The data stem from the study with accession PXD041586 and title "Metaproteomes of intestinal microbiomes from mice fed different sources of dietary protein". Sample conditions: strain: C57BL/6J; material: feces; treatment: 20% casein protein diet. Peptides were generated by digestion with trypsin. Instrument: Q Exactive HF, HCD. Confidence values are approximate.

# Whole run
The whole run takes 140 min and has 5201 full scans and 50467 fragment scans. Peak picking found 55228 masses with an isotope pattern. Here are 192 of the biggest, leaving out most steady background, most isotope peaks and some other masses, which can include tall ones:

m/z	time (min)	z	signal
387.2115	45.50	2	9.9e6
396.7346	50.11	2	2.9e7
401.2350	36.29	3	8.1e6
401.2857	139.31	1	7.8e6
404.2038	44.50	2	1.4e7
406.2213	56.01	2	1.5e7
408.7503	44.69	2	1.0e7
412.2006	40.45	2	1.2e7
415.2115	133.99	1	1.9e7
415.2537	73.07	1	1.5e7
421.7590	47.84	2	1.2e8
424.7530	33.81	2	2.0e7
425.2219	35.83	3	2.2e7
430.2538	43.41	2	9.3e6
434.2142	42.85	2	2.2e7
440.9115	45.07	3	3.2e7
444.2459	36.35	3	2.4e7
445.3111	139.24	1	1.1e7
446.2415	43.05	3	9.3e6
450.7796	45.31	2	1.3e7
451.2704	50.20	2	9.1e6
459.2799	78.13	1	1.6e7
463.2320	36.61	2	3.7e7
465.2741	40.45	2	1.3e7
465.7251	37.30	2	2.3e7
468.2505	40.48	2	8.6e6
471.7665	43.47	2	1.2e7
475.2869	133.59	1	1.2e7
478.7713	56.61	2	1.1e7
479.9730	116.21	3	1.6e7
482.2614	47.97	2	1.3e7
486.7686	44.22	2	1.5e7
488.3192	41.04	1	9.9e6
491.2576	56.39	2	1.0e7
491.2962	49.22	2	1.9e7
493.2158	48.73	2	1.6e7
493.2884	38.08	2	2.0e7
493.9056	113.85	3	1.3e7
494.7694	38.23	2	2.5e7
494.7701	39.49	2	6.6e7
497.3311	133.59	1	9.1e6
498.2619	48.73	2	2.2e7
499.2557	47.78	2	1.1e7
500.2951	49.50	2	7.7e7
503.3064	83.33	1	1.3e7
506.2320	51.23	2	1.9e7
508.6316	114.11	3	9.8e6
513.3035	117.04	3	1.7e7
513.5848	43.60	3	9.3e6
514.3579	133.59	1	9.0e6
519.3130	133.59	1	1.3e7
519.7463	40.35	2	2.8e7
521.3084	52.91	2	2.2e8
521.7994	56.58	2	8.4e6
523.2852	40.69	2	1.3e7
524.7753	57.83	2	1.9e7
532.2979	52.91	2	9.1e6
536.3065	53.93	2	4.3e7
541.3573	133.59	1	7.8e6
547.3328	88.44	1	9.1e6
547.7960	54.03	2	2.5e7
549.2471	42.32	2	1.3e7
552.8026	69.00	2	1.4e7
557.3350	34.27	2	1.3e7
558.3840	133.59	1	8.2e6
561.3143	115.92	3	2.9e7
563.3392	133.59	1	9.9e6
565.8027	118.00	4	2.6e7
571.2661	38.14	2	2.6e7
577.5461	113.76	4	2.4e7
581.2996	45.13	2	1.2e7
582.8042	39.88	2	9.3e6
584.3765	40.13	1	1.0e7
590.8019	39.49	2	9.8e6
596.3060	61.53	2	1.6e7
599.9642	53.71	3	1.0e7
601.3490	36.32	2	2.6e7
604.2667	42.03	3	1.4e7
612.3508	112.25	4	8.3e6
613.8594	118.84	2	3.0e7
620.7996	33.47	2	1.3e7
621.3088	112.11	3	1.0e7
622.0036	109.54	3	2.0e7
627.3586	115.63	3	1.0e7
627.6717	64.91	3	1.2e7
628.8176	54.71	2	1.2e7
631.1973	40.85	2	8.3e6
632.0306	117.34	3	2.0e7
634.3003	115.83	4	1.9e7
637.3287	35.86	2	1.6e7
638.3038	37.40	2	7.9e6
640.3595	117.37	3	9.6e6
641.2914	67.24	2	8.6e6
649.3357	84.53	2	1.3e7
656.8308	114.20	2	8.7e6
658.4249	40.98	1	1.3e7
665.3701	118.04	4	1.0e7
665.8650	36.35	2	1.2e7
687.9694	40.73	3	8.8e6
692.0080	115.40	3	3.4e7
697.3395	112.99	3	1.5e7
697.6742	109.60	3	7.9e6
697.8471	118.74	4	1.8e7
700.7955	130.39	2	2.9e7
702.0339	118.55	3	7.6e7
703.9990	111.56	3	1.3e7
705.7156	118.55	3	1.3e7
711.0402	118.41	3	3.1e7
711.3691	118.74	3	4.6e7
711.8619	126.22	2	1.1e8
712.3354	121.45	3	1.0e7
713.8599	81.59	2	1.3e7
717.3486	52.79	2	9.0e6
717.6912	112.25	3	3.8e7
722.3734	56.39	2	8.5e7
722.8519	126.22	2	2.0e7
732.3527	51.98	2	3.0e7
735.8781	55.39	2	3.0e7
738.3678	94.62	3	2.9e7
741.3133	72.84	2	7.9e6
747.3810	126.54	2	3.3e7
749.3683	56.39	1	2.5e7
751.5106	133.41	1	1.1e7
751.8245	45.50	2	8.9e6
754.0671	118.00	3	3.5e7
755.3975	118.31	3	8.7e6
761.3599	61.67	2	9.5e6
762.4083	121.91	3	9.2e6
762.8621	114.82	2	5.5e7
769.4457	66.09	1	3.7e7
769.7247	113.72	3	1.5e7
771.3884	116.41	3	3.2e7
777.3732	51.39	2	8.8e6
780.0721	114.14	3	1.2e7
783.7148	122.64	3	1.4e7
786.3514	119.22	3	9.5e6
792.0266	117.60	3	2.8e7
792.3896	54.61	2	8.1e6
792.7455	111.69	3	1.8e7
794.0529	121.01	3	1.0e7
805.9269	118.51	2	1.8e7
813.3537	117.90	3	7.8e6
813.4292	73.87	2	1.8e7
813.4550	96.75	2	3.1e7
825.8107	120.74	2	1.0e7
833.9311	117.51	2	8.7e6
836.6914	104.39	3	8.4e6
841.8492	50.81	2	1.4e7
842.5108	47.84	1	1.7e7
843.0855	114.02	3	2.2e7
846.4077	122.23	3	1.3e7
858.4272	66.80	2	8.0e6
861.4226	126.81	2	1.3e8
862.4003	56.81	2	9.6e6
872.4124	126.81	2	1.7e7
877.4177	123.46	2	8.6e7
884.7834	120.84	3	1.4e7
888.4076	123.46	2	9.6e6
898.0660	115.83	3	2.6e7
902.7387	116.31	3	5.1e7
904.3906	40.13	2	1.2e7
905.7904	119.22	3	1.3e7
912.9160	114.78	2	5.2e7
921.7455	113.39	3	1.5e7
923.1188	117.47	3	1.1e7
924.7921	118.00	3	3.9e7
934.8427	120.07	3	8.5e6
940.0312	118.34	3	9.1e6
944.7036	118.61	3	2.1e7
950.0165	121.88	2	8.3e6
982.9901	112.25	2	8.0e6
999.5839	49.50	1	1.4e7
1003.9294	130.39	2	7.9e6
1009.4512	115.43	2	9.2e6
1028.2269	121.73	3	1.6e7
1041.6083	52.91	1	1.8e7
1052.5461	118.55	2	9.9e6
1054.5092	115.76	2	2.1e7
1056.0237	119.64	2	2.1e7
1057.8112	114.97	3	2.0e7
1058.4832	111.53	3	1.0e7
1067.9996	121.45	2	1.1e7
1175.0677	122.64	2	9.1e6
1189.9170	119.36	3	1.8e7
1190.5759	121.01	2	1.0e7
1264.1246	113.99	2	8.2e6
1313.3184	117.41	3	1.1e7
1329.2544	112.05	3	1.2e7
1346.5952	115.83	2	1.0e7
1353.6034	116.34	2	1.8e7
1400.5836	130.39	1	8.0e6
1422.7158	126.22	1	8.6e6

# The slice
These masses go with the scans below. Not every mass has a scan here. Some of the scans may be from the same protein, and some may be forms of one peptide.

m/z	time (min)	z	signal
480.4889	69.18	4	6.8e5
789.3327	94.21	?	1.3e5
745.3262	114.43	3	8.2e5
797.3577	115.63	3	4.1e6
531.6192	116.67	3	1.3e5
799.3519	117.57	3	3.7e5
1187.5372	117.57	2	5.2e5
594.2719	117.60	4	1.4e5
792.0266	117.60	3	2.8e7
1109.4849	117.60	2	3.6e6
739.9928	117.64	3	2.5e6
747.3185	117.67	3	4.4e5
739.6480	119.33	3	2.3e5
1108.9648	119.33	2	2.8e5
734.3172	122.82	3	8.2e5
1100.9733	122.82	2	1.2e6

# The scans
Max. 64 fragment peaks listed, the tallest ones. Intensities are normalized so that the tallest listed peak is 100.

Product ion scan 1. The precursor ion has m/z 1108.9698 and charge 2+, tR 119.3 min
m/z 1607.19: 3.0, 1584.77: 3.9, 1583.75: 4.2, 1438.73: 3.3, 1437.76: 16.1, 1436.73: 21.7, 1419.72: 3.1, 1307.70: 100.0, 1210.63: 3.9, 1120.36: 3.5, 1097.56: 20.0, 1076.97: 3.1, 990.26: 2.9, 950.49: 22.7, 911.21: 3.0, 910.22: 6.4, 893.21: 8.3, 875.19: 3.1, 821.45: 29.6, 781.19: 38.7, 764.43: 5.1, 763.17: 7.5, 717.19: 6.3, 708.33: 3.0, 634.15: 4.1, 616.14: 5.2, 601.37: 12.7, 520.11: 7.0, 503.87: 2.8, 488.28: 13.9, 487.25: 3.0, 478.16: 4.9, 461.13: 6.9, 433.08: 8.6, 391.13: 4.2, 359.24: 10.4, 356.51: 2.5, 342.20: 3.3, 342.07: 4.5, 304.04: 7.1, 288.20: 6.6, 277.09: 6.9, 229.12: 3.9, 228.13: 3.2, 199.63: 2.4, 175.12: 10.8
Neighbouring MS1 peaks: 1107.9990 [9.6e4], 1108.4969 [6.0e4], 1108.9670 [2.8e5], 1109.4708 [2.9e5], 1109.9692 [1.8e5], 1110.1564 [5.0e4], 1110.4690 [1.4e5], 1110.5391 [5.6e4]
Peptide candidates: {"C(+39.99)C(+57.02)ESNM(+15.99)EPLFEGYIEALR": "very likely"}
Interpreted peaks: y11 = 1307.70; b6 = 781.19; y7 = 821.45; y8 = 950.49; y12 = 1436.73; y9 = 1097.56; y4 = 488.28; y5 = 601.37; y1 = 175.12; y3 = 359.24; b3 = 433.08; b7-NH3 = 893.21; b6-H2O = 763.17; b2 = 304.04; b4 = 520.11; internal-M(+15.99)E = 277.09; y2 = 288.20; b7 = 910.22; b6-CH4SO = 717.19; b5-H2O = 616.14; y6 = 764.43; internal-ESNM(+15.99) = 478.16; y13 = 1583.75; internal-NM(+15.99)E = 391.13; b5 = 634.15; y10 = 1210.63; b9 = 1120.36; y12-NH3 = 1419.72; internal-EPLF = 487.25; b8-NH3 = 990.26

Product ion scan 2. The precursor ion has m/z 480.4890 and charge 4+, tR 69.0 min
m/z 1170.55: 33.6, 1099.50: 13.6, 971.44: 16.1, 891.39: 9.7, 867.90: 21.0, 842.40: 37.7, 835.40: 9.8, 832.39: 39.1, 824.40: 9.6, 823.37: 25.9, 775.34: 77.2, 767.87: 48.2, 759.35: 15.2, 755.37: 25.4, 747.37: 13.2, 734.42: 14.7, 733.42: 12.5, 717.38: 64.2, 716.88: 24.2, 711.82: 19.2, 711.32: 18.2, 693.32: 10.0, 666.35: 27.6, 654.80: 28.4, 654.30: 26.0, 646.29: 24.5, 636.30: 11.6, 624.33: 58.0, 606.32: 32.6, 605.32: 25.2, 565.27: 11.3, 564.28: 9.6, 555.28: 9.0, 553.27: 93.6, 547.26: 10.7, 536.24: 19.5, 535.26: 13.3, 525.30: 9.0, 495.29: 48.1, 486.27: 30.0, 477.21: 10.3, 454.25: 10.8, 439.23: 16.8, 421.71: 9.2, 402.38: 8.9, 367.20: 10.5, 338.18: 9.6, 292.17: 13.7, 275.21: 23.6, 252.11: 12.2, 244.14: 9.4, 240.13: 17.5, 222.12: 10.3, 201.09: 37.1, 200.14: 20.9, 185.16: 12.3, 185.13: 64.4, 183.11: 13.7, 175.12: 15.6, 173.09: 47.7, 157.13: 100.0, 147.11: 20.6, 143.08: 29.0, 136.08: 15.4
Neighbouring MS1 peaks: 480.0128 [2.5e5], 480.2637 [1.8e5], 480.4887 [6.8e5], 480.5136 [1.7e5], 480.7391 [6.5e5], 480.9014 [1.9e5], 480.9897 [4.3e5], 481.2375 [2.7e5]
Peptide candidates: {"LAAELNHAQESMEGYKK": "near certain"}
Interpreted peaks: a2 = 157.13; b2 = 185.13; y5 = 624.33; y13²⁺ = 767.87; y4 = 495.29; internal-AE-CO = 173.09; y14²⁺ = 832.39; y7 = 842.40; internal-AE = 201.09; y10 = 1170.55; y5-H2O = 606.32; internal-AA = 143.08; y11²⁺ 13C = 654.80; y11²⁺ = 654.30; y14-H2O²⁺ = 823.37; y6 = 755.37; y2 = 275.21; y15²⁺ = 867.90; y1 = 147.11; y12²⁺ 13C = 711.82; y12²⁺ = 711.32; y8 = 971.44; imm(Y) = 136.08; y13-NH3²⁺ = 759.35; internal-YK = 292.17; y9 = 1099.50; internal-NH = 252.11; b4-H2O = 367.20; y8-H2O²⁺ = 477.21; y7-H2O = 824.40; y7²⁺ = 421.71

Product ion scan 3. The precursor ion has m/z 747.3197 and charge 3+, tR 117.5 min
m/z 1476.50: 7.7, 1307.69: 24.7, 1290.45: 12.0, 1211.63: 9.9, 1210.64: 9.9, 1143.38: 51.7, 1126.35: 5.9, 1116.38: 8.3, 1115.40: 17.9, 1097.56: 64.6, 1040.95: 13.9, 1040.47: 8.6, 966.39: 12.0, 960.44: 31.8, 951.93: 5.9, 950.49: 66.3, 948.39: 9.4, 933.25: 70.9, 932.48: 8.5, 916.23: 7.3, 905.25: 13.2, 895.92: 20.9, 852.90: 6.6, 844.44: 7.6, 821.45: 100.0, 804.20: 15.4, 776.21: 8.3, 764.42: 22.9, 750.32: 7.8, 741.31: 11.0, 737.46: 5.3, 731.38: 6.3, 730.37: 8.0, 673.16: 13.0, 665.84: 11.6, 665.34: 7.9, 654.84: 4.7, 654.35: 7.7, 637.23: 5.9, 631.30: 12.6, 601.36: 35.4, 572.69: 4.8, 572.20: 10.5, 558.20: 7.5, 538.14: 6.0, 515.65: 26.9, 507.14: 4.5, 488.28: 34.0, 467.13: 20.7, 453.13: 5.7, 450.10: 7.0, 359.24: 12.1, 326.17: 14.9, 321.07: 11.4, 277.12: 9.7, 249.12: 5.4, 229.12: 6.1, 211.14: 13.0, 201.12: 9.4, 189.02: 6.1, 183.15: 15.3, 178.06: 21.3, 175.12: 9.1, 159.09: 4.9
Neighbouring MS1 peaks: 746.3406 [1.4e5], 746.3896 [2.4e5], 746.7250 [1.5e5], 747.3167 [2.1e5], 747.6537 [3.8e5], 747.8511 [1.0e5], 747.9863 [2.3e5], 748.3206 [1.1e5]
Peptide candidates: no reliable match

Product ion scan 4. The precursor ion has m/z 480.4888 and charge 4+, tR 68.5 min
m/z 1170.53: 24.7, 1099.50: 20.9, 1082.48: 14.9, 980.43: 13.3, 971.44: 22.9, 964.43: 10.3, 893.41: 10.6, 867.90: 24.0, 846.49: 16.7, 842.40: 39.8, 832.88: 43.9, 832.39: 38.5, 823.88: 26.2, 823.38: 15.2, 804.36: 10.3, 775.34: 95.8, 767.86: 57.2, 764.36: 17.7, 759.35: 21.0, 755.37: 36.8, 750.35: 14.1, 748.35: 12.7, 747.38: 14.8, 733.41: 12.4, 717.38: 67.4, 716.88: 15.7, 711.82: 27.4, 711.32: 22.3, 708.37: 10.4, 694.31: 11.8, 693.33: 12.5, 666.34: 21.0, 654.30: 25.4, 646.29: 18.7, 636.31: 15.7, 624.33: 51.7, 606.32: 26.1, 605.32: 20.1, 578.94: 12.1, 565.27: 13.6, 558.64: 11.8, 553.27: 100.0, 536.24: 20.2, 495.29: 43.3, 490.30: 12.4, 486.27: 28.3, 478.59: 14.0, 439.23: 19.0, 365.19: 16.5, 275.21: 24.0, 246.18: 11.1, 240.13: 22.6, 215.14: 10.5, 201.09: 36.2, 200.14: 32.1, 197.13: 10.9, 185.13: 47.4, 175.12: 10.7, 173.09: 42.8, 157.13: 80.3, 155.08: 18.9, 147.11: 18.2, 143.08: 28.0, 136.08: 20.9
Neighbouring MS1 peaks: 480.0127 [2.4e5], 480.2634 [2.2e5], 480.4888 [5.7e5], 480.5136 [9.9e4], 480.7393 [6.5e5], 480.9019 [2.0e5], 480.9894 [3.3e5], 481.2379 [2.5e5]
The same precursor as scan 2 and at about the same time. Shared peaks include that scan's y8, y9, y10, y11²⁺, y12²⁺, y13²⁺, y14²⁺ and y15²⁺.
Peptide candidates: {"LAAELNHAQESMEGYKK": "near certain"}
Interpreted peaks: a2 = 157.13; y13²⁺ = 767.86; y5 = 624.33; b2 = 185.13; y4 = 495.29; internal-AE-CO = 173.09; y7 = 842.40; y14²⁺ = 832.39; y6 = 755.37; internal-AE = 201.09; internal-AA = 143.08; y12²⁺ 13C = 711.82; y14-NH3²⁺ = 823.88; y5-H2O = 606.32; y11²⁺ = 654.30; y10 = 1170.53; y15²⁺ = 867.90; y2 = 275.21; y8 = 971.44; y12²⁺ = 711.32; y13-NH3²⁺ = 759.35; y9 = 1099.50; imm(Y) = 136.08; y1 = 147.11; internal-LNH = 365.19; y14-H2O²⁺ = 823.38; y9-NH3 = 1082.48; y15³⁺ = 578.94

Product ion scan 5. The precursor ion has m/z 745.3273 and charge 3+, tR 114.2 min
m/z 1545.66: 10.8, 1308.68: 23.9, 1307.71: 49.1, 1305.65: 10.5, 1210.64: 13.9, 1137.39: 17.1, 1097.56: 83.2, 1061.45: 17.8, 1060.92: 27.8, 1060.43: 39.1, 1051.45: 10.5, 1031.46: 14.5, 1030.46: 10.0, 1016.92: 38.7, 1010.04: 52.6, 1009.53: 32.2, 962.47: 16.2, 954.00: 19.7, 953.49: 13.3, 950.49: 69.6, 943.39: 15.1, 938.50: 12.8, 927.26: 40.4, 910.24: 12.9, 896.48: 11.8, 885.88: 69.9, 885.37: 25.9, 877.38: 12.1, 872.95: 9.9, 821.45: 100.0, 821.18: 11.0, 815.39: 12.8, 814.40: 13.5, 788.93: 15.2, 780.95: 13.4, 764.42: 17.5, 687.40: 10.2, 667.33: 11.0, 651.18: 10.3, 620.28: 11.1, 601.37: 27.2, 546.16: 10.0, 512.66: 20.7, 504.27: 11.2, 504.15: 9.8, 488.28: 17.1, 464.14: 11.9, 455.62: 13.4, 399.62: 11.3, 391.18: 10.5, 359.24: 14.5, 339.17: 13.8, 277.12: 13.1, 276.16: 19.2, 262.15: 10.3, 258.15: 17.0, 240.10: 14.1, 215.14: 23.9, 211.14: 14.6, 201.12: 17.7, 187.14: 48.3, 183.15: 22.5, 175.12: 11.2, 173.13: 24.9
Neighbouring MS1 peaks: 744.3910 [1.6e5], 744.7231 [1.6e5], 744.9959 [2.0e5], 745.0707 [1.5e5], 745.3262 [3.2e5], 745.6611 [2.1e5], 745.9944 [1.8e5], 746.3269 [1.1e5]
Relative to scan 1, the neutral mass is about 17.04 Da heavier. The peaks in common include scan 1's y4, y5, y6, y7, y8, y9, y10 and y11. Shifted by that mass: scan 1's b5 to 651.18, b7 to 927.26, b9 to 1137.39.
Peptide candidates: {"C(+57.02)C(+57.02)ESNM(+15.99)EPLFEGYIEALR": "near certain"}
Interpreted peaks: y7 = 821.45; y9 = 1097.56; y8 = 950.49; y11 = 1307.71; b7 = 927.26; y5 = 601.37; y6 = 764.42; y4 = 488.28; b9 = 1137.39; y3 = 359.24; y10 = 1210.64; b7-NH3 = 910.24; y1 = 175.12; b5 = 651.18

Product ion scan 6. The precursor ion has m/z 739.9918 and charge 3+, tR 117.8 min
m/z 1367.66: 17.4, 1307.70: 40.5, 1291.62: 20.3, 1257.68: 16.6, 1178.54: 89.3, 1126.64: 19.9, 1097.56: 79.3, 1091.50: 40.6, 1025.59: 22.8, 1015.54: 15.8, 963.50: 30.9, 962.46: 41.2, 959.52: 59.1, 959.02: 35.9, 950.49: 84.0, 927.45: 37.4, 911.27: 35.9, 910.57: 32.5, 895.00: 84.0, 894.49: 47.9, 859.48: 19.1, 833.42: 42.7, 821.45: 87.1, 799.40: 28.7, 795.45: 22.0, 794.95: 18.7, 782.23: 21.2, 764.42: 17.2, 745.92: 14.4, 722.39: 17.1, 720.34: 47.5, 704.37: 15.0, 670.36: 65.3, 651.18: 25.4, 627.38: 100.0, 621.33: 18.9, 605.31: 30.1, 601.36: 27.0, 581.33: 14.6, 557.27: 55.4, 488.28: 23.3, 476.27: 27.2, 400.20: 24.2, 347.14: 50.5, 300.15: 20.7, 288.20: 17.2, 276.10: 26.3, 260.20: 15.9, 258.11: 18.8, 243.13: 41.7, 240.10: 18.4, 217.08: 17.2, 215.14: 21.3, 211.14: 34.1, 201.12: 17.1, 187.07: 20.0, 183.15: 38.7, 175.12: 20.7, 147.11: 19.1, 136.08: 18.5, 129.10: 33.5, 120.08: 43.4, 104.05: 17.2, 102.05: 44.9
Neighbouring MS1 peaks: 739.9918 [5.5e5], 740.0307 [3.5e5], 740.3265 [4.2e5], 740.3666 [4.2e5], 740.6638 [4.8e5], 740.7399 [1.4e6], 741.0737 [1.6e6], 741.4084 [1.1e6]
Relative to scan 5, the neutral mass is about 16.01 Da lighter. Recurring here: that scan's y1, y4, y5, y6, y7, y8, y9 and y11. Shifted by that mass: scan 5's b7 to 911.27.
Peptide candidates: {"C(+57.02)C(+57.02)ESNMEPLFEGYIEALR": "near certain"}
Interpreted peaks: y7 = 821.45; y8 = 950.49; y9 = 1097.56; imm(E) = 102.05; imm(F) = 120.08; y11 = 1307.70; b7 = 911.27; y5 = 601.36; b5 = 651.18; y4 = 488.28; b6 = 782.23; y1 = 175.12; imm(Y) = 136.08; y2 = 288.20; imm(M) = 104.05; y6 = 764.42
Probably mixed in: HEIIQTLQMTDGLIPLEIR (3+), giving b5 = 621.33; y5 = 627.38; b6 = 722.39; y8 = 910.57; y9 = 1025.59; y10 = 1126.64; y11 = 1257.68; b12 = 1367.66

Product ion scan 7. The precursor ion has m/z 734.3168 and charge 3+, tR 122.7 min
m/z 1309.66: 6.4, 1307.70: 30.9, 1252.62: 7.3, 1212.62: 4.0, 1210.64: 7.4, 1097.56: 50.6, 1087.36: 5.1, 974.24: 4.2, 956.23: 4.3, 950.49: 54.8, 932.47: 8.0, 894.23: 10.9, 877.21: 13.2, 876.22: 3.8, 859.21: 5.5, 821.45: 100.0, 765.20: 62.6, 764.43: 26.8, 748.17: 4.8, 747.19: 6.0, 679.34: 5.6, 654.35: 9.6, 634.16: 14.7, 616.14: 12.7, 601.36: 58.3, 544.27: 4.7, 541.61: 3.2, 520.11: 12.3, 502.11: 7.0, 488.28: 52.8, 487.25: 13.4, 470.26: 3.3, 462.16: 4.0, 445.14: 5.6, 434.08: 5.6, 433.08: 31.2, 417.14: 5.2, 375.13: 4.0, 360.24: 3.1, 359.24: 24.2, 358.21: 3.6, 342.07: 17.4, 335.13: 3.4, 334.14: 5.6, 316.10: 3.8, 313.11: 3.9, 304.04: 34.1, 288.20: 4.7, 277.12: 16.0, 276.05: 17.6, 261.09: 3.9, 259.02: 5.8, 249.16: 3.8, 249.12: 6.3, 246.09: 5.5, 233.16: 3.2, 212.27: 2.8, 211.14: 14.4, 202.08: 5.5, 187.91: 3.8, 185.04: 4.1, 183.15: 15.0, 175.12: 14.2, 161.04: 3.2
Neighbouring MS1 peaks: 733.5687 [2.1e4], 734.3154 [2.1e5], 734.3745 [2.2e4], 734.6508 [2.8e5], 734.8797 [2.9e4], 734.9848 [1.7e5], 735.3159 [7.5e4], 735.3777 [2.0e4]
Peptide candidates: unknown

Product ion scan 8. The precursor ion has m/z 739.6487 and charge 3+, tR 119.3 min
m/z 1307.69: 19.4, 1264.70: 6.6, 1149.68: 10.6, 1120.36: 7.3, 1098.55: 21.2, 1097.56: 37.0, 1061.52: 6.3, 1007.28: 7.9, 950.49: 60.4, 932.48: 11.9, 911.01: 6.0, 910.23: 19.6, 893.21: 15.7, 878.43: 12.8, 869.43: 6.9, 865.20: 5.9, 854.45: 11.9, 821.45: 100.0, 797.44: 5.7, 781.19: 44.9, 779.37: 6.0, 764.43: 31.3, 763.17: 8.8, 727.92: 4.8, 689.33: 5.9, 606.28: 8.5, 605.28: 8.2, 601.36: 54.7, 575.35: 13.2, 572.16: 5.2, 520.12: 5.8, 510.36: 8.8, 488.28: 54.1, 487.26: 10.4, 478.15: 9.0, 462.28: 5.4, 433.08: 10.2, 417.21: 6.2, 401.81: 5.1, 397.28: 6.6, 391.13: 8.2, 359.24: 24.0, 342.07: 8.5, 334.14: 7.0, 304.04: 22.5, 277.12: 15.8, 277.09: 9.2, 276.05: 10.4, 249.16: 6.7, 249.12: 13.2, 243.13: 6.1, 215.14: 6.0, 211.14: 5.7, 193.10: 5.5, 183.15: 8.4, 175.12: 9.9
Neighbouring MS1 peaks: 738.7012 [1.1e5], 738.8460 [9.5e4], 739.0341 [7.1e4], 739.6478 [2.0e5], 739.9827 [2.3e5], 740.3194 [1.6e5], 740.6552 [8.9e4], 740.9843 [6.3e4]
The same neutral mass as scan 1, at another charge and at about the same time. The peaks in common include scan 1's y3, y4, y5, y6, y7, y8, y9 and y11.
Peptide candidates: {"C(+39.99)C(+57.02)ESNM(+15.99)EPLFEGYIEALR": "very likely"}
Interpreted peaks: y7 = 821.45; y8 = 950.49; y5 = 601.36; y4 = 488.28; b6 = 781.19; y9 = 1097.56; y6 = 764.43; y3 = 359.24; b2 = 304.04; b7 = 910.23; y11 = 1307.69; internal-FE = 277.12; b7-NH3 = 893.21; internal-FE-CO = 249.12; y8-H2O = 932.48; a2 = 276.05; internal-EPLF = 487.26; b3 = 433.08; y1 = 175.12; internal-M(+15.99)E = 277.09; internal-ESNM(+15.99) = 478.15; b6-H2O = 763.17; internal-PL-CO = 183.15; internal-NM(+15.99)E = 391.13; b8 = 1007.28; b9 = 1120.36; internal-FEG = 334.14; internal-IE = 243.13; internal-IE-CO = 215.14; b4 = 520.12; internal-PL = 211.14

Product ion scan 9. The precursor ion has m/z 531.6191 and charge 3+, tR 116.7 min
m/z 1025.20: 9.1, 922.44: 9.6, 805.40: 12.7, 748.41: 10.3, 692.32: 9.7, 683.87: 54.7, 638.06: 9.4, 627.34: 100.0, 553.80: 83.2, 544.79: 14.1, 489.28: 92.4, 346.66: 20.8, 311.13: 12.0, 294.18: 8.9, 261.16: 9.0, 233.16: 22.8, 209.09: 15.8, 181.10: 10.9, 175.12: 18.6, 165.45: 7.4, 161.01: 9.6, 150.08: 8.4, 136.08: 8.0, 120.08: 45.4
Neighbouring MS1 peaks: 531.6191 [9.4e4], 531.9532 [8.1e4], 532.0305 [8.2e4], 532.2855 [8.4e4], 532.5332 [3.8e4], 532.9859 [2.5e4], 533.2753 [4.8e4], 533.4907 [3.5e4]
Peptide candidates: {"EPLFEGYIEALRR": "very likely"}
Interpreted peaks: y10²⁺ = 627.34; y8²⁺ = 489.28; y9²⁺ = 553.80; y11²⁺ = 683.87; imm(F) = 120.08; internal-LF-CO = 233.16; y1 = 175.12; b2-H2O = 209.09; y9-H2O²⁺ = 544.79; internal-LF = 261.16; imm(Y) = 136.08

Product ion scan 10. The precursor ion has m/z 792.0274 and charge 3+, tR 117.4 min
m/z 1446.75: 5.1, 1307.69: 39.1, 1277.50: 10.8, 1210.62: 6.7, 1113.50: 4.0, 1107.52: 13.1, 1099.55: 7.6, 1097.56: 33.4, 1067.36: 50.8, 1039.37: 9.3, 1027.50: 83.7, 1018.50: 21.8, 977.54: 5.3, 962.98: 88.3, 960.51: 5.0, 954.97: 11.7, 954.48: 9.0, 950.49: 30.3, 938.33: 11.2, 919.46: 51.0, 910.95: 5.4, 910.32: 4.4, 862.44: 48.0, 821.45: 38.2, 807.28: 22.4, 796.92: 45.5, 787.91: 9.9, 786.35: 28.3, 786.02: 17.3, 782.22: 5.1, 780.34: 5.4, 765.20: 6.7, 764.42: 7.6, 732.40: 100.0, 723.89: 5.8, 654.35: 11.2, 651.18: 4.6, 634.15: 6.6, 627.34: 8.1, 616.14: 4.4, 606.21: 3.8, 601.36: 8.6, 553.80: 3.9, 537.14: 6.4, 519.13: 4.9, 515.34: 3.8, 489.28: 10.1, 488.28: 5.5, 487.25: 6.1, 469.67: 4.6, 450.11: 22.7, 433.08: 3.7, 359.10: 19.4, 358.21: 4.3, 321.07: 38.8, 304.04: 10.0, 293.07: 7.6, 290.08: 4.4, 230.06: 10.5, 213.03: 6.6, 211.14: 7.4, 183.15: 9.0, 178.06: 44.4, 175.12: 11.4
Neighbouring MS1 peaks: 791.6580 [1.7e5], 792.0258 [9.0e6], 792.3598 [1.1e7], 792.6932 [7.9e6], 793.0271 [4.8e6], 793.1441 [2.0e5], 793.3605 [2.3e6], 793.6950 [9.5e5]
Against scan 6, this peptide measures about 156.11 Da heavier. Recurring here: that scan's b5, b6 and y1. Moved by the same mass: that scan's y7 to 977.54 (y8 here).
Peptide candidates: {"C(+57.02)C(+57.02)ESNMEPLFEGYIEALRR": "near certain"}
Interpreted peaks: y12²⁺ = 732.40; y16²⁺ = 962.98; y17²⁺ = 1027.50; y15²⁺ = 919.46; y14²⁺ = 862.44; y13²⁺ = 796.92; b2 = 321.07; parent-NH3³⁺ = 786.35; b3 = 450.11; y17-H2O²⁺ = 1018.50; parent-H2O³⁺ = 786.02; y18²⁺ = 1107.52; y1 = 175.12; y8²⁺ = 489.28; y13-H2O²⁺ = 787.91; internal-PL-CO = 183.15; y10²⁺ = 627.34; a2 = 293.07; internal-PL = 211.14; b6-NH3 = 765.20; b5-NH3 = 634.15; b4 = 537.14; internal-EPLF = 487.25; y12-NH3²⁺ = 723.89; y15-NH3²⁺ = 910.95; y8 = 977.54; y12-NH3 = 1446.75; b6 = 782.22; y8-NH3 = 960.51; b4-H2O = 519.13; b5 = 651.18; internal-C(+57.02)E = 290.08; internal-PLF = 358.21; y9²⁺ = 553.80; y4 = 515.34

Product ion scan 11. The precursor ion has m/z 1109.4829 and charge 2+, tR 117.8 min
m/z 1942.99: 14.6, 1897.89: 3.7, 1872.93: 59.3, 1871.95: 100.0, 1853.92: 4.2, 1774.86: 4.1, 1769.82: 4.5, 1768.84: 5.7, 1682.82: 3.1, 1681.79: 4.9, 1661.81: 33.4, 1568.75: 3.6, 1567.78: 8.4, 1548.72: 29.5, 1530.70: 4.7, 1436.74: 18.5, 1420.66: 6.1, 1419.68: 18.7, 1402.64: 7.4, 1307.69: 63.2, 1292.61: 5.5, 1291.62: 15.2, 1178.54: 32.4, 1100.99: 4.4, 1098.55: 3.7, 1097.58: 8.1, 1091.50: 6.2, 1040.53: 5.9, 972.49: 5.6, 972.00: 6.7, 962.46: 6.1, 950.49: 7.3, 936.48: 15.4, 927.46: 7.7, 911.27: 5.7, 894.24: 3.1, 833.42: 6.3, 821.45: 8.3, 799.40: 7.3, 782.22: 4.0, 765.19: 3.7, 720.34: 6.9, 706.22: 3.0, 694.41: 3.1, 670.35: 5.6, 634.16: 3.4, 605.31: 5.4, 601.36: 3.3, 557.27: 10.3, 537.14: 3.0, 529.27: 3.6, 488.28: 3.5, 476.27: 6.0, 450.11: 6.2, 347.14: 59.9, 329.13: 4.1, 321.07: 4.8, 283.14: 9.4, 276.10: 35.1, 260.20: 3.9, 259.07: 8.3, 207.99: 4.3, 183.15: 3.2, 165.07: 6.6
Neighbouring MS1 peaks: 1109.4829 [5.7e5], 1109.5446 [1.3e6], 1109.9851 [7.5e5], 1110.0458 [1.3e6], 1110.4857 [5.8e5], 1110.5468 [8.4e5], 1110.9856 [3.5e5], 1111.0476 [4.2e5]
The same neutral mass as scan 6, at another charge and at about the same time. Shared peaks include that scan's b6, b7, y4, y5, y7, y8 and y11.
Peptide candidates: {"C(+57.02)C(+57.02)ESNMEPLFEGYIEALR": "near certain"}
Interpreted peaks: y11 = 1307.69; y12 = 1436.74; y13 = 1567.78; y7 = 821.45; y8 = 950.49; b3 = 450.11; y15 = 1768.84; b7 = 911.27; y14 = 1681.79; b2 = 321.07; b6 = 782.22; y16 = 1897.89; b6-NH3 = 765.19; y4 = 488.28; b5-NH3 = 634.16; y5 = 601.36; b7-NH3 = 894.24; b4 = 537.14

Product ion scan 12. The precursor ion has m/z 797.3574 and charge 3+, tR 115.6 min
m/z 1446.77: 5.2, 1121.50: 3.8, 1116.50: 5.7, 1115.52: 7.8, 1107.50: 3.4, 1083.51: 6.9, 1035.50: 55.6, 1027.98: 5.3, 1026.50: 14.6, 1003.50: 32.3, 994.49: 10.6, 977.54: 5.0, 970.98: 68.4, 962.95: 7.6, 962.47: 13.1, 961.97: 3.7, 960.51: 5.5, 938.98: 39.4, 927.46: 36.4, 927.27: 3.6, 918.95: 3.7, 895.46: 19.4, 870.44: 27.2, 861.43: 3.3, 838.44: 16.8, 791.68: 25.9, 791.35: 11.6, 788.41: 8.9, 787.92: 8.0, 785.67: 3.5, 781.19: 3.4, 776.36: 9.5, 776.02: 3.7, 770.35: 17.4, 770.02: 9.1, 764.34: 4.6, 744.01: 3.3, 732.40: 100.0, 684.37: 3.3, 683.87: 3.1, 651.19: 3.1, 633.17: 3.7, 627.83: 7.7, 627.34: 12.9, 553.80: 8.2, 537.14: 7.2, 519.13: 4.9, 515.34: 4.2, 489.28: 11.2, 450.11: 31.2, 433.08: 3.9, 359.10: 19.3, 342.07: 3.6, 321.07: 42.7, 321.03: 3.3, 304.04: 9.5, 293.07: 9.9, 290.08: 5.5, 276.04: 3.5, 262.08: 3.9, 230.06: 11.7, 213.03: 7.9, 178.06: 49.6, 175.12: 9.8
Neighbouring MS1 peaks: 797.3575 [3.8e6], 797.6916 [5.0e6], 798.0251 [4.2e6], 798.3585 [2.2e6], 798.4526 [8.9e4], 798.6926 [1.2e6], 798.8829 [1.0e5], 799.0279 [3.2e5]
Relative to scan 10, the neutral mass is about 15.99 Da heavier. Recurring here: that scan's b5, y1, y4, y8, y8²⁺, y9²⁺, y10²⁺ and y12²⁺. Shifted by that mass, divided by the ion's charge: scan 10's y14²⁺ to 870.44, y15²⁺ to 927.46, y16²⁺ to 970.98, y17²⁺ to 1035.50, y18²⁺ to 1115.52.
Peptide candidates: {"C(+57.02)C(+57.02)ESNM(+15.99)EPLFEGYIEALRR": "near certain"}
Interpreted peaks: y12²⁺ = 732.40; y16²⁺ = 970.98; y17²⁺ = 1035.50; b2 = 321.07; y16-CH4SO²⁺ = 938.98; y15²⁺ = 927.46; y17-CH4SO²⁺ = 1003.50; b3 = 450.11; y14²⁺ = 870.44; parent-NH3³⁺ = 791.68; y15-CH4SO²⁺ = 895.46; y14-CH4SO²⁺ = 838.44; y17-H2O²⁺ = 1026.50; y16-NH3²⁺ = 962.47; y10²⁺ = 627.34; parent-H2O³⁺ = 791.35; y8²⁺ = 489.28; a2 = 293.07; y1 = 175.12; parent-CH4SO³⁺ 13C = 776.36; y13-NH3²⁺ = 788.41; y9²⁺ = 553.80; y13-H2O²⁺ = 787.92; y18²⁺ = 1115.52; b4 = 537.14; y18-CH4SO²⁺ = 1083.51; internal-C(+57.02)E = 290.08; y8-NH3 = 960.51; y12-NH3 = 1446.77; y8 = 977.54; b4-H2O = 519.13; y4 = 515.34; internal-NM(+15.99) = 262.08; y15-NH3²⁺ = 918.95; parent-CH4SO³⁺ = 776.02; y16-H2O²⁺ = 961.97; b5-H2O = 633.17; b7 = 927.27; b6-NH3 = 781.19; y18³⁺ = 744.01; y11²⁺ 13C = 684.37; y14-H2O²⁺ = 861.43; b5 = 651.19; y11²⁺ = 683.87

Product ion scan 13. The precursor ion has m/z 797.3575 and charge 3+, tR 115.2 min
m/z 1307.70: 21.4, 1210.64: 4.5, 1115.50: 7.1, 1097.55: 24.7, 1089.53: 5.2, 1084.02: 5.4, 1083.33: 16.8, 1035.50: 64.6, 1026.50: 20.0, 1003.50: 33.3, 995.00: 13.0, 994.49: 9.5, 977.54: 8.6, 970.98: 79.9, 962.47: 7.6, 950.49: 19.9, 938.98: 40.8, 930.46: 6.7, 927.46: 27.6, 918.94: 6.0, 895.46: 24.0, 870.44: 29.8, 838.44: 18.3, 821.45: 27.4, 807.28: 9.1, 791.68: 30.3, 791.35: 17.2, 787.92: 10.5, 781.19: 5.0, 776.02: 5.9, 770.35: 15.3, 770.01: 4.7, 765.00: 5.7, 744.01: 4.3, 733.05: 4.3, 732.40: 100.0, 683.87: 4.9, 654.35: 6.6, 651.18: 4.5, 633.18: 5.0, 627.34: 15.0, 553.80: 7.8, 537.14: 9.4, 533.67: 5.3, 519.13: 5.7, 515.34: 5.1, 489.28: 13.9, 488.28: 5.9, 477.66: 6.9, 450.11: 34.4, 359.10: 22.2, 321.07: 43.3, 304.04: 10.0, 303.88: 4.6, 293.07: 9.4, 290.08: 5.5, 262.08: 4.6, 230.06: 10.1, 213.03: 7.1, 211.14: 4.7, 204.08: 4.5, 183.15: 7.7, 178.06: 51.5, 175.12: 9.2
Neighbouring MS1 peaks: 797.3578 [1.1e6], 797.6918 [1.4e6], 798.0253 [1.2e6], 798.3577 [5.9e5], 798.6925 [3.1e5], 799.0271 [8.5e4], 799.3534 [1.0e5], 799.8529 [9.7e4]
Same precursor as scan 12 and at about the same time. Recurring here: that scan's y11²⁺, y12²⁺, y14²⁺, y15²⁺, y16²⁺, y17²⁺, y18²⁺ and y18³⁺.
Peptide candidates: {"C(+57.02)C(+57.02)ESNM(+15.99)EPLFEGYIEALRR": "near certain"}
Interpreted peaks: y12²⁺ = 732.40; y16²⁺ = 970.98; y17²⁺ = 1035.50; b2 = 321.07; y16-CH4SO²⁺ = 938.98; b3 = 450.11; y17-CH4SO²⁺ = 1003.50; parent-NH3³⁺ = 791.68; y14²⁺ = 870.44; y15²⁺ = 927.46; y15-CH4SO²⁺ = 895.46; y17-H2O²⁺ = 1026.50; y14-CH4SO²⁺ = 838.44; parent-H2O³⁺ = 791.35; y10²⁺ = 627.34; y8²⁺ = 489.28; y13-H2O²⁺ = 787.92; a2 = 293.07; b4 = 537.14; y1 = 175.12; y8 = 977.54; y9²⁺ = 553.80; internal-PL-CO = 183.15; y16-NH3²⁺ = 962.47; y18²⁺ = 1115.50; y15-NH3²⁺ = 918.94; parent-CH4SO³⁺ = 776.02; b4-H2O = 519.13; internal-C(+57.02)E = 290.08; y4 = 515.34; b5-H2O = 633.18; b6-NH3 = 781.19; y11²⁺ = 683.87; internal-PL = 211.14; internal-NM(+15.99) = 262.08; b5 = 651.18; y18³⁺ = 744.01

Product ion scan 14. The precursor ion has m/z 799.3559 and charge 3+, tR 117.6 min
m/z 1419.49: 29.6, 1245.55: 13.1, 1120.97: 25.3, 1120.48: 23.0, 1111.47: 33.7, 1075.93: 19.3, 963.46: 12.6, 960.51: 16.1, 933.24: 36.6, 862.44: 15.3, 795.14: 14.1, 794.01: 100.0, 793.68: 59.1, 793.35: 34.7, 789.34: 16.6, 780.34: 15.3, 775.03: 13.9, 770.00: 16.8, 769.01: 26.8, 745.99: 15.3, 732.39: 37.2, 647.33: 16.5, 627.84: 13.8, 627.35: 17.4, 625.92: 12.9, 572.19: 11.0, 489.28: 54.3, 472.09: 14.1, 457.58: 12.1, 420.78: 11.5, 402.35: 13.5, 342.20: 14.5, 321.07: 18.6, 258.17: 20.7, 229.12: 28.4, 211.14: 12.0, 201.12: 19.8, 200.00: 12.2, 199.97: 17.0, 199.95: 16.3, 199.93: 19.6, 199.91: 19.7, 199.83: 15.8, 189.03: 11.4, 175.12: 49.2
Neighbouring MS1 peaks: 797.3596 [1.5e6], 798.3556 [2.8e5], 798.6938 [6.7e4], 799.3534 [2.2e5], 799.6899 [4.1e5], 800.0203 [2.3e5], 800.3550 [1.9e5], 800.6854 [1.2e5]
Peptide candidates: {"C(+57.02)C(+57.02)ESNMEPLFEGYIEALRR and a sodium ion in place of a proton (+21.982 Da), position not fixed by the fragments": "toss-up"}
Interpreted peaks: parent-NH3³⁺ 13C = 794.01; parent-NH3³⁺ = 793.68; y8²⁺ = 489.28; y1 = 175.12; y12²⁺ = 732.39; b7 = 933.24; parent-H2O³⁺ = 793.35; b18²⁺ = 1111.47; b11 = 1419.49; y4²⁺ = 258.17; b2 = 321.07; y5-NH3 = 627.35; y8-NH3 = 960.51; y14²⁺ = 862.44; b3 = 472.09; internal-PL = 211.14

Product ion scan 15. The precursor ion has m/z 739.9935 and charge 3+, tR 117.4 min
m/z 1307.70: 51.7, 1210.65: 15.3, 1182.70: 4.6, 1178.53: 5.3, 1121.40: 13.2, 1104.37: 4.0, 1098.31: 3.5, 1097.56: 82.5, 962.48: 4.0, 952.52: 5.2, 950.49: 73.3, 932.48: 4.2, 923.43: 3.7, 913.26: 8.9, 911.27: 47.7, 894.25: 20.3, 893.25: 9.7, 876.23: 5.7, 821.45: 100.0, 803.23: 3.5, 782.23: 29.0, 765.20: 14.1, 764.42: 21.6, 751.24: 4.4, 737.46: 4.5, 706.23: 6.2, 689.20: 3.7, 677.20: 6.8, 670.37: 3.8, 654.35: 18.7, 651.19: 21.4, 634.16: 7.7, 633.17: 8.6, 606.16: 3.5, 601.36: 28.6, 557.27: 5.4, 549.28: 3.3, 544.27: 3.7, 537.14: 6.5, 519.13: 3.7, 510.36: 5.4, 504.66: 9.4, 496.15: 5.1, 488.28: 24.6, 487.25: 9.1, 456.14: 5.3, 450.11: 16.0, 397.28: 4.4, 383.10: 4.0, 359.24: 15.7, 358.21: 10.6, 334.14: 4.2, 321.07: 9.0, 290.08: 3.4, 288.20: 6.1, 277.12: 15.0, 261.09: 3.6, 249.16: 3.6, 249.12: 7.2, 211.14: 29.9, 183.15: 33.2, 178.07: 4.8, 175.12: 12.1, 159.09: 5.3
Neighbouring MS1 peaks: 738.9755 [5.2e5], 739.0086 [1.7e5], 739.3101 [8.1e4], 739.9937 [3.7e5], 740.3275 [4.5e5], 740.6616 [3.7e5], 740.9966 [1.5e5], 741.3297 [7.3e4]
The same precursor as scan 6 and at about the same time. Shared peaks include that scan's y2, y4, y5, y6, y7, y8, y9 and y11.
Peptide candidates: {"C(+57.02)C(+57.02)ESNMEPLFEGYIEALR": "near certain"}
Interpreted peaks: y7 = 821.45; y9 = 1097.56; y8 = 950.49; y11 = 1307.70; b7 = 911.27; internal-PL-CO = 183.15; internal-PL = 211.14; b6 = 782.23; y5 = 601.36; y4 = 488.28; y6 = 764.42; b5 = 651.19; b7-NH3 = 894.25; y11²⁺ = 654.35; b3 = 450.11; y3 = 359.24; y10 = 1210.65; internal-FE = 277.12; b6-NH3 = 765.20; b9 = 1121.40; y1 = 175.12; internal-PLF = 358.21; b7-H2O = 893.25; internal-EPLF = 487.25; b2 = 321.07; b5-H2O = 633.17; b5-NH3 = 634.16; internal-FE-CO = 249.12; b4 = 537.14; y2 = 288.20; y8-H2O = 932.48; internal-FEG = 334.14; b9-NH3 = 1104.37; b4-H2O = 519.13; internal-PLFEG = 544.27; internal-ME = 261.09; internal-C(+57.02)E = 290.08; y9²⁺ = 549.28

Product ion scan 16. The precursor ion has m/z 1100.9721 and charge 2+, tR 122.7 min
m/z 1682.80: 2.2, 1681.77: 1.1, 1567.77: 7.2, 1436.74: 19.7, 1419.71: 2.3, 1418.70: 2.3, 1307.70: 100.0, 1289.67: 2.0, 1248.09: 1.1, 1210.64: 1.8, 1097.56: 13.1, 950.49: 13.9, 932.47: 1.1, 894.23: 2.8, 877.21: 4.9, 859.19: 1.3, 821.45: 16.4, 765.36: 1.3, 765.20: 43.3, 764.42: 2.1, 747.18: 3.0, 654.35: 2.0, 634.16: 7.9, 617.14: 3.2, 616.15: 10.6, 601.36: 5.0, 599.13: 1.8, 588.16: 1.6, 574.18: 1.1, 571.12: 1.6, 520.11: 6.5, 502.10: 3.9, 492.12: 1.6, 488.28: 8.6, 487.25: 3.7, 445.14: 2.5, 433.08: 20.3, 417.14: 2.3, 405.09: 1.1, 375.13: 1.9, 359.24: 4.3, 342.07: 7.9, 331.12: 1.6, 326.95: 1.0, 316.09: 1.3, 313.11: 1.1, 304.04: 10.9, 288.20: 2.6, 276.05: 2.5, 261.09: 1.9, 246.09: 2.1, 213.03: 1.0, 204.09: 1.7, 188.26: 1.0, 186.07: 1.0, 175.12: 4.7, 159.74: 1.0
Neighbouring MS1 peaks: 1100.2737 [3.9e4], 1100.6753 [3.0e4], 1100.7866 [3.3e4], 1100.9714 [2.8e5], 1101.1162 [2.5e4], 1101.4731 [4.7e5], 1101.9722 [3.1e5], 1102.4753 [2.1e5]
Against scan 8, the neutral mass is about 15.99 Da lighter. Recurring here: scan 8's y3, y4, y5, y6, y7, y8, y9 and y11. Shifted by that mass: that scan's b6 to 765.20, b7 to 894.23.
Peptide candidates: {"C(+39.99)C(+57.02)ESNMEPLFEGYIEALR": "very likely"}
Interpreted peaks: y11 = 1307.70; b6 = 765.20; b3 = 433.08; y12 = 1436.74; y7 = 821.45; y8 = 950.49; y9 = 1097.56; b2 = 304.04; b5-H2O = 616.15; y4 = 488.28; b5 = 634.16; y13 = 1567.77; b4 = 520.11; y5 = 601.36; b7-NH3 = 877.21; y1 = 175.12; y3 = 359.24; b4-H2O = 502.10; internal-EPLF = 487.25; b5-NH3 = 617.14; b6-H2O = 747.18; b7 = 894.23; y2 = 288.20; a2 = 276.05; y12-NH3 = 1419.71; internal-NM = 246.09; y6 = 764.42; y11-H2O = 1289.67; y11²⁺ = 654.35; internal-NME = 375.13; internal-ME = 261.09; y10 = 1210.64; internal-ESN = 331.12; a4 = 492.12; internal-ESN-H2O = 313.11; y8-H2O = 932.47; a3 = 405.09

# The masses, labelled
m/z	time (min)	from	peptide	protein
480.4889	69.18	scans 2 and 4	LAAELNHAQESMEGYKK	Krt86 (or a close relative), a contaminant
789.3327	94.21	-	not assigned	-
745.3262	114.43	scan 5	C(+57.02)C(+57.02)ESNM(+15.99)EPLFEGYIEALR	Krt86 (or a close relative), a contaminant
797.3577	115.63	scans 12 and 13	C(+57.02)C(+57.02)ESNM(+15.99)EPLFEGYIEALRR	Krt86 (or a close relative), a contaminant
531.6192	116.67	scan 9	EPLFEGYIEALRR	Krt86 (or a close relative), a contaminant
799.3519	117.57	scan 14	C(+57.02)C(+57.02)ESNMEPLFEGYIEALRR, carrying a sodium ion in place of a proton (+21.982 Da) at an undetermined site (only a guess)	Krt86 (or a close relative), a contaminant, if the peptide is right
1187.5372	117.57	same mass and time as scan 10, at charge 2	C(+57.02)C(+57.02)ESNMEPLFEGYIEALRR	Krt86 (or a close relative), a contaminant
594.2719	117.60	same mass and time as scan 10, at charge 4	C(+57.02)C(+57.02)ESNMEPLFEGYIEALRR	Krt86 (or a close relative), a contaminant
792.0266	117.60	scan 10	C(+57.02)C(+57.02)ESNMEPLFEGYIEALRR	Krt86 (or a close relative), a contaminant
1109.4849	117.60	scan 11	C(+57.02)C(+57.02)ESNMEPLFEGYIEALR	Krt86 (or a close relative), a contaminant
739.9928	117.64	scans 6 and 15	C(+57.02)C(+57.02)ESNMEPLFEGYIEALR	Krt86 (or a close relative), a contaminant
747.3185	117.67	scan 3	not assigned	-
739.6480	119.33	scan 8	C(+39.99)C(+57.02)ESNM(+15.99)EPLFEGYIEALR	Krt86 (or a close relative), a contaminant
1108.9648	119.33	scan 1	C(+39.99)C(+57.02)ESNM(+15.99)EPLFEGYIEALR	Krt86 (or a close relative), a contaminant
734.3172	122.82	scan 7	not assigned	-
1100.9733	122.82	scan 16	C(+39.99)C(+57.02)ESNMEPLFEGYIEALR	Krt86 (or a close relative), a contaminant

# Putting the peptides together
- Scans 1, 2, 4, 5, 6, 8, 9, 10, 11, 12, 13, 15 and 16: 4 peptides of Keratin, type II cuticular Hb6 (Krt86, P97861, Mus musculus), a common contaminant. These scans cover residues 146-164 and 176-192 of its 486 residues. Each could also come from a close relative. Scan 14 may belong here too.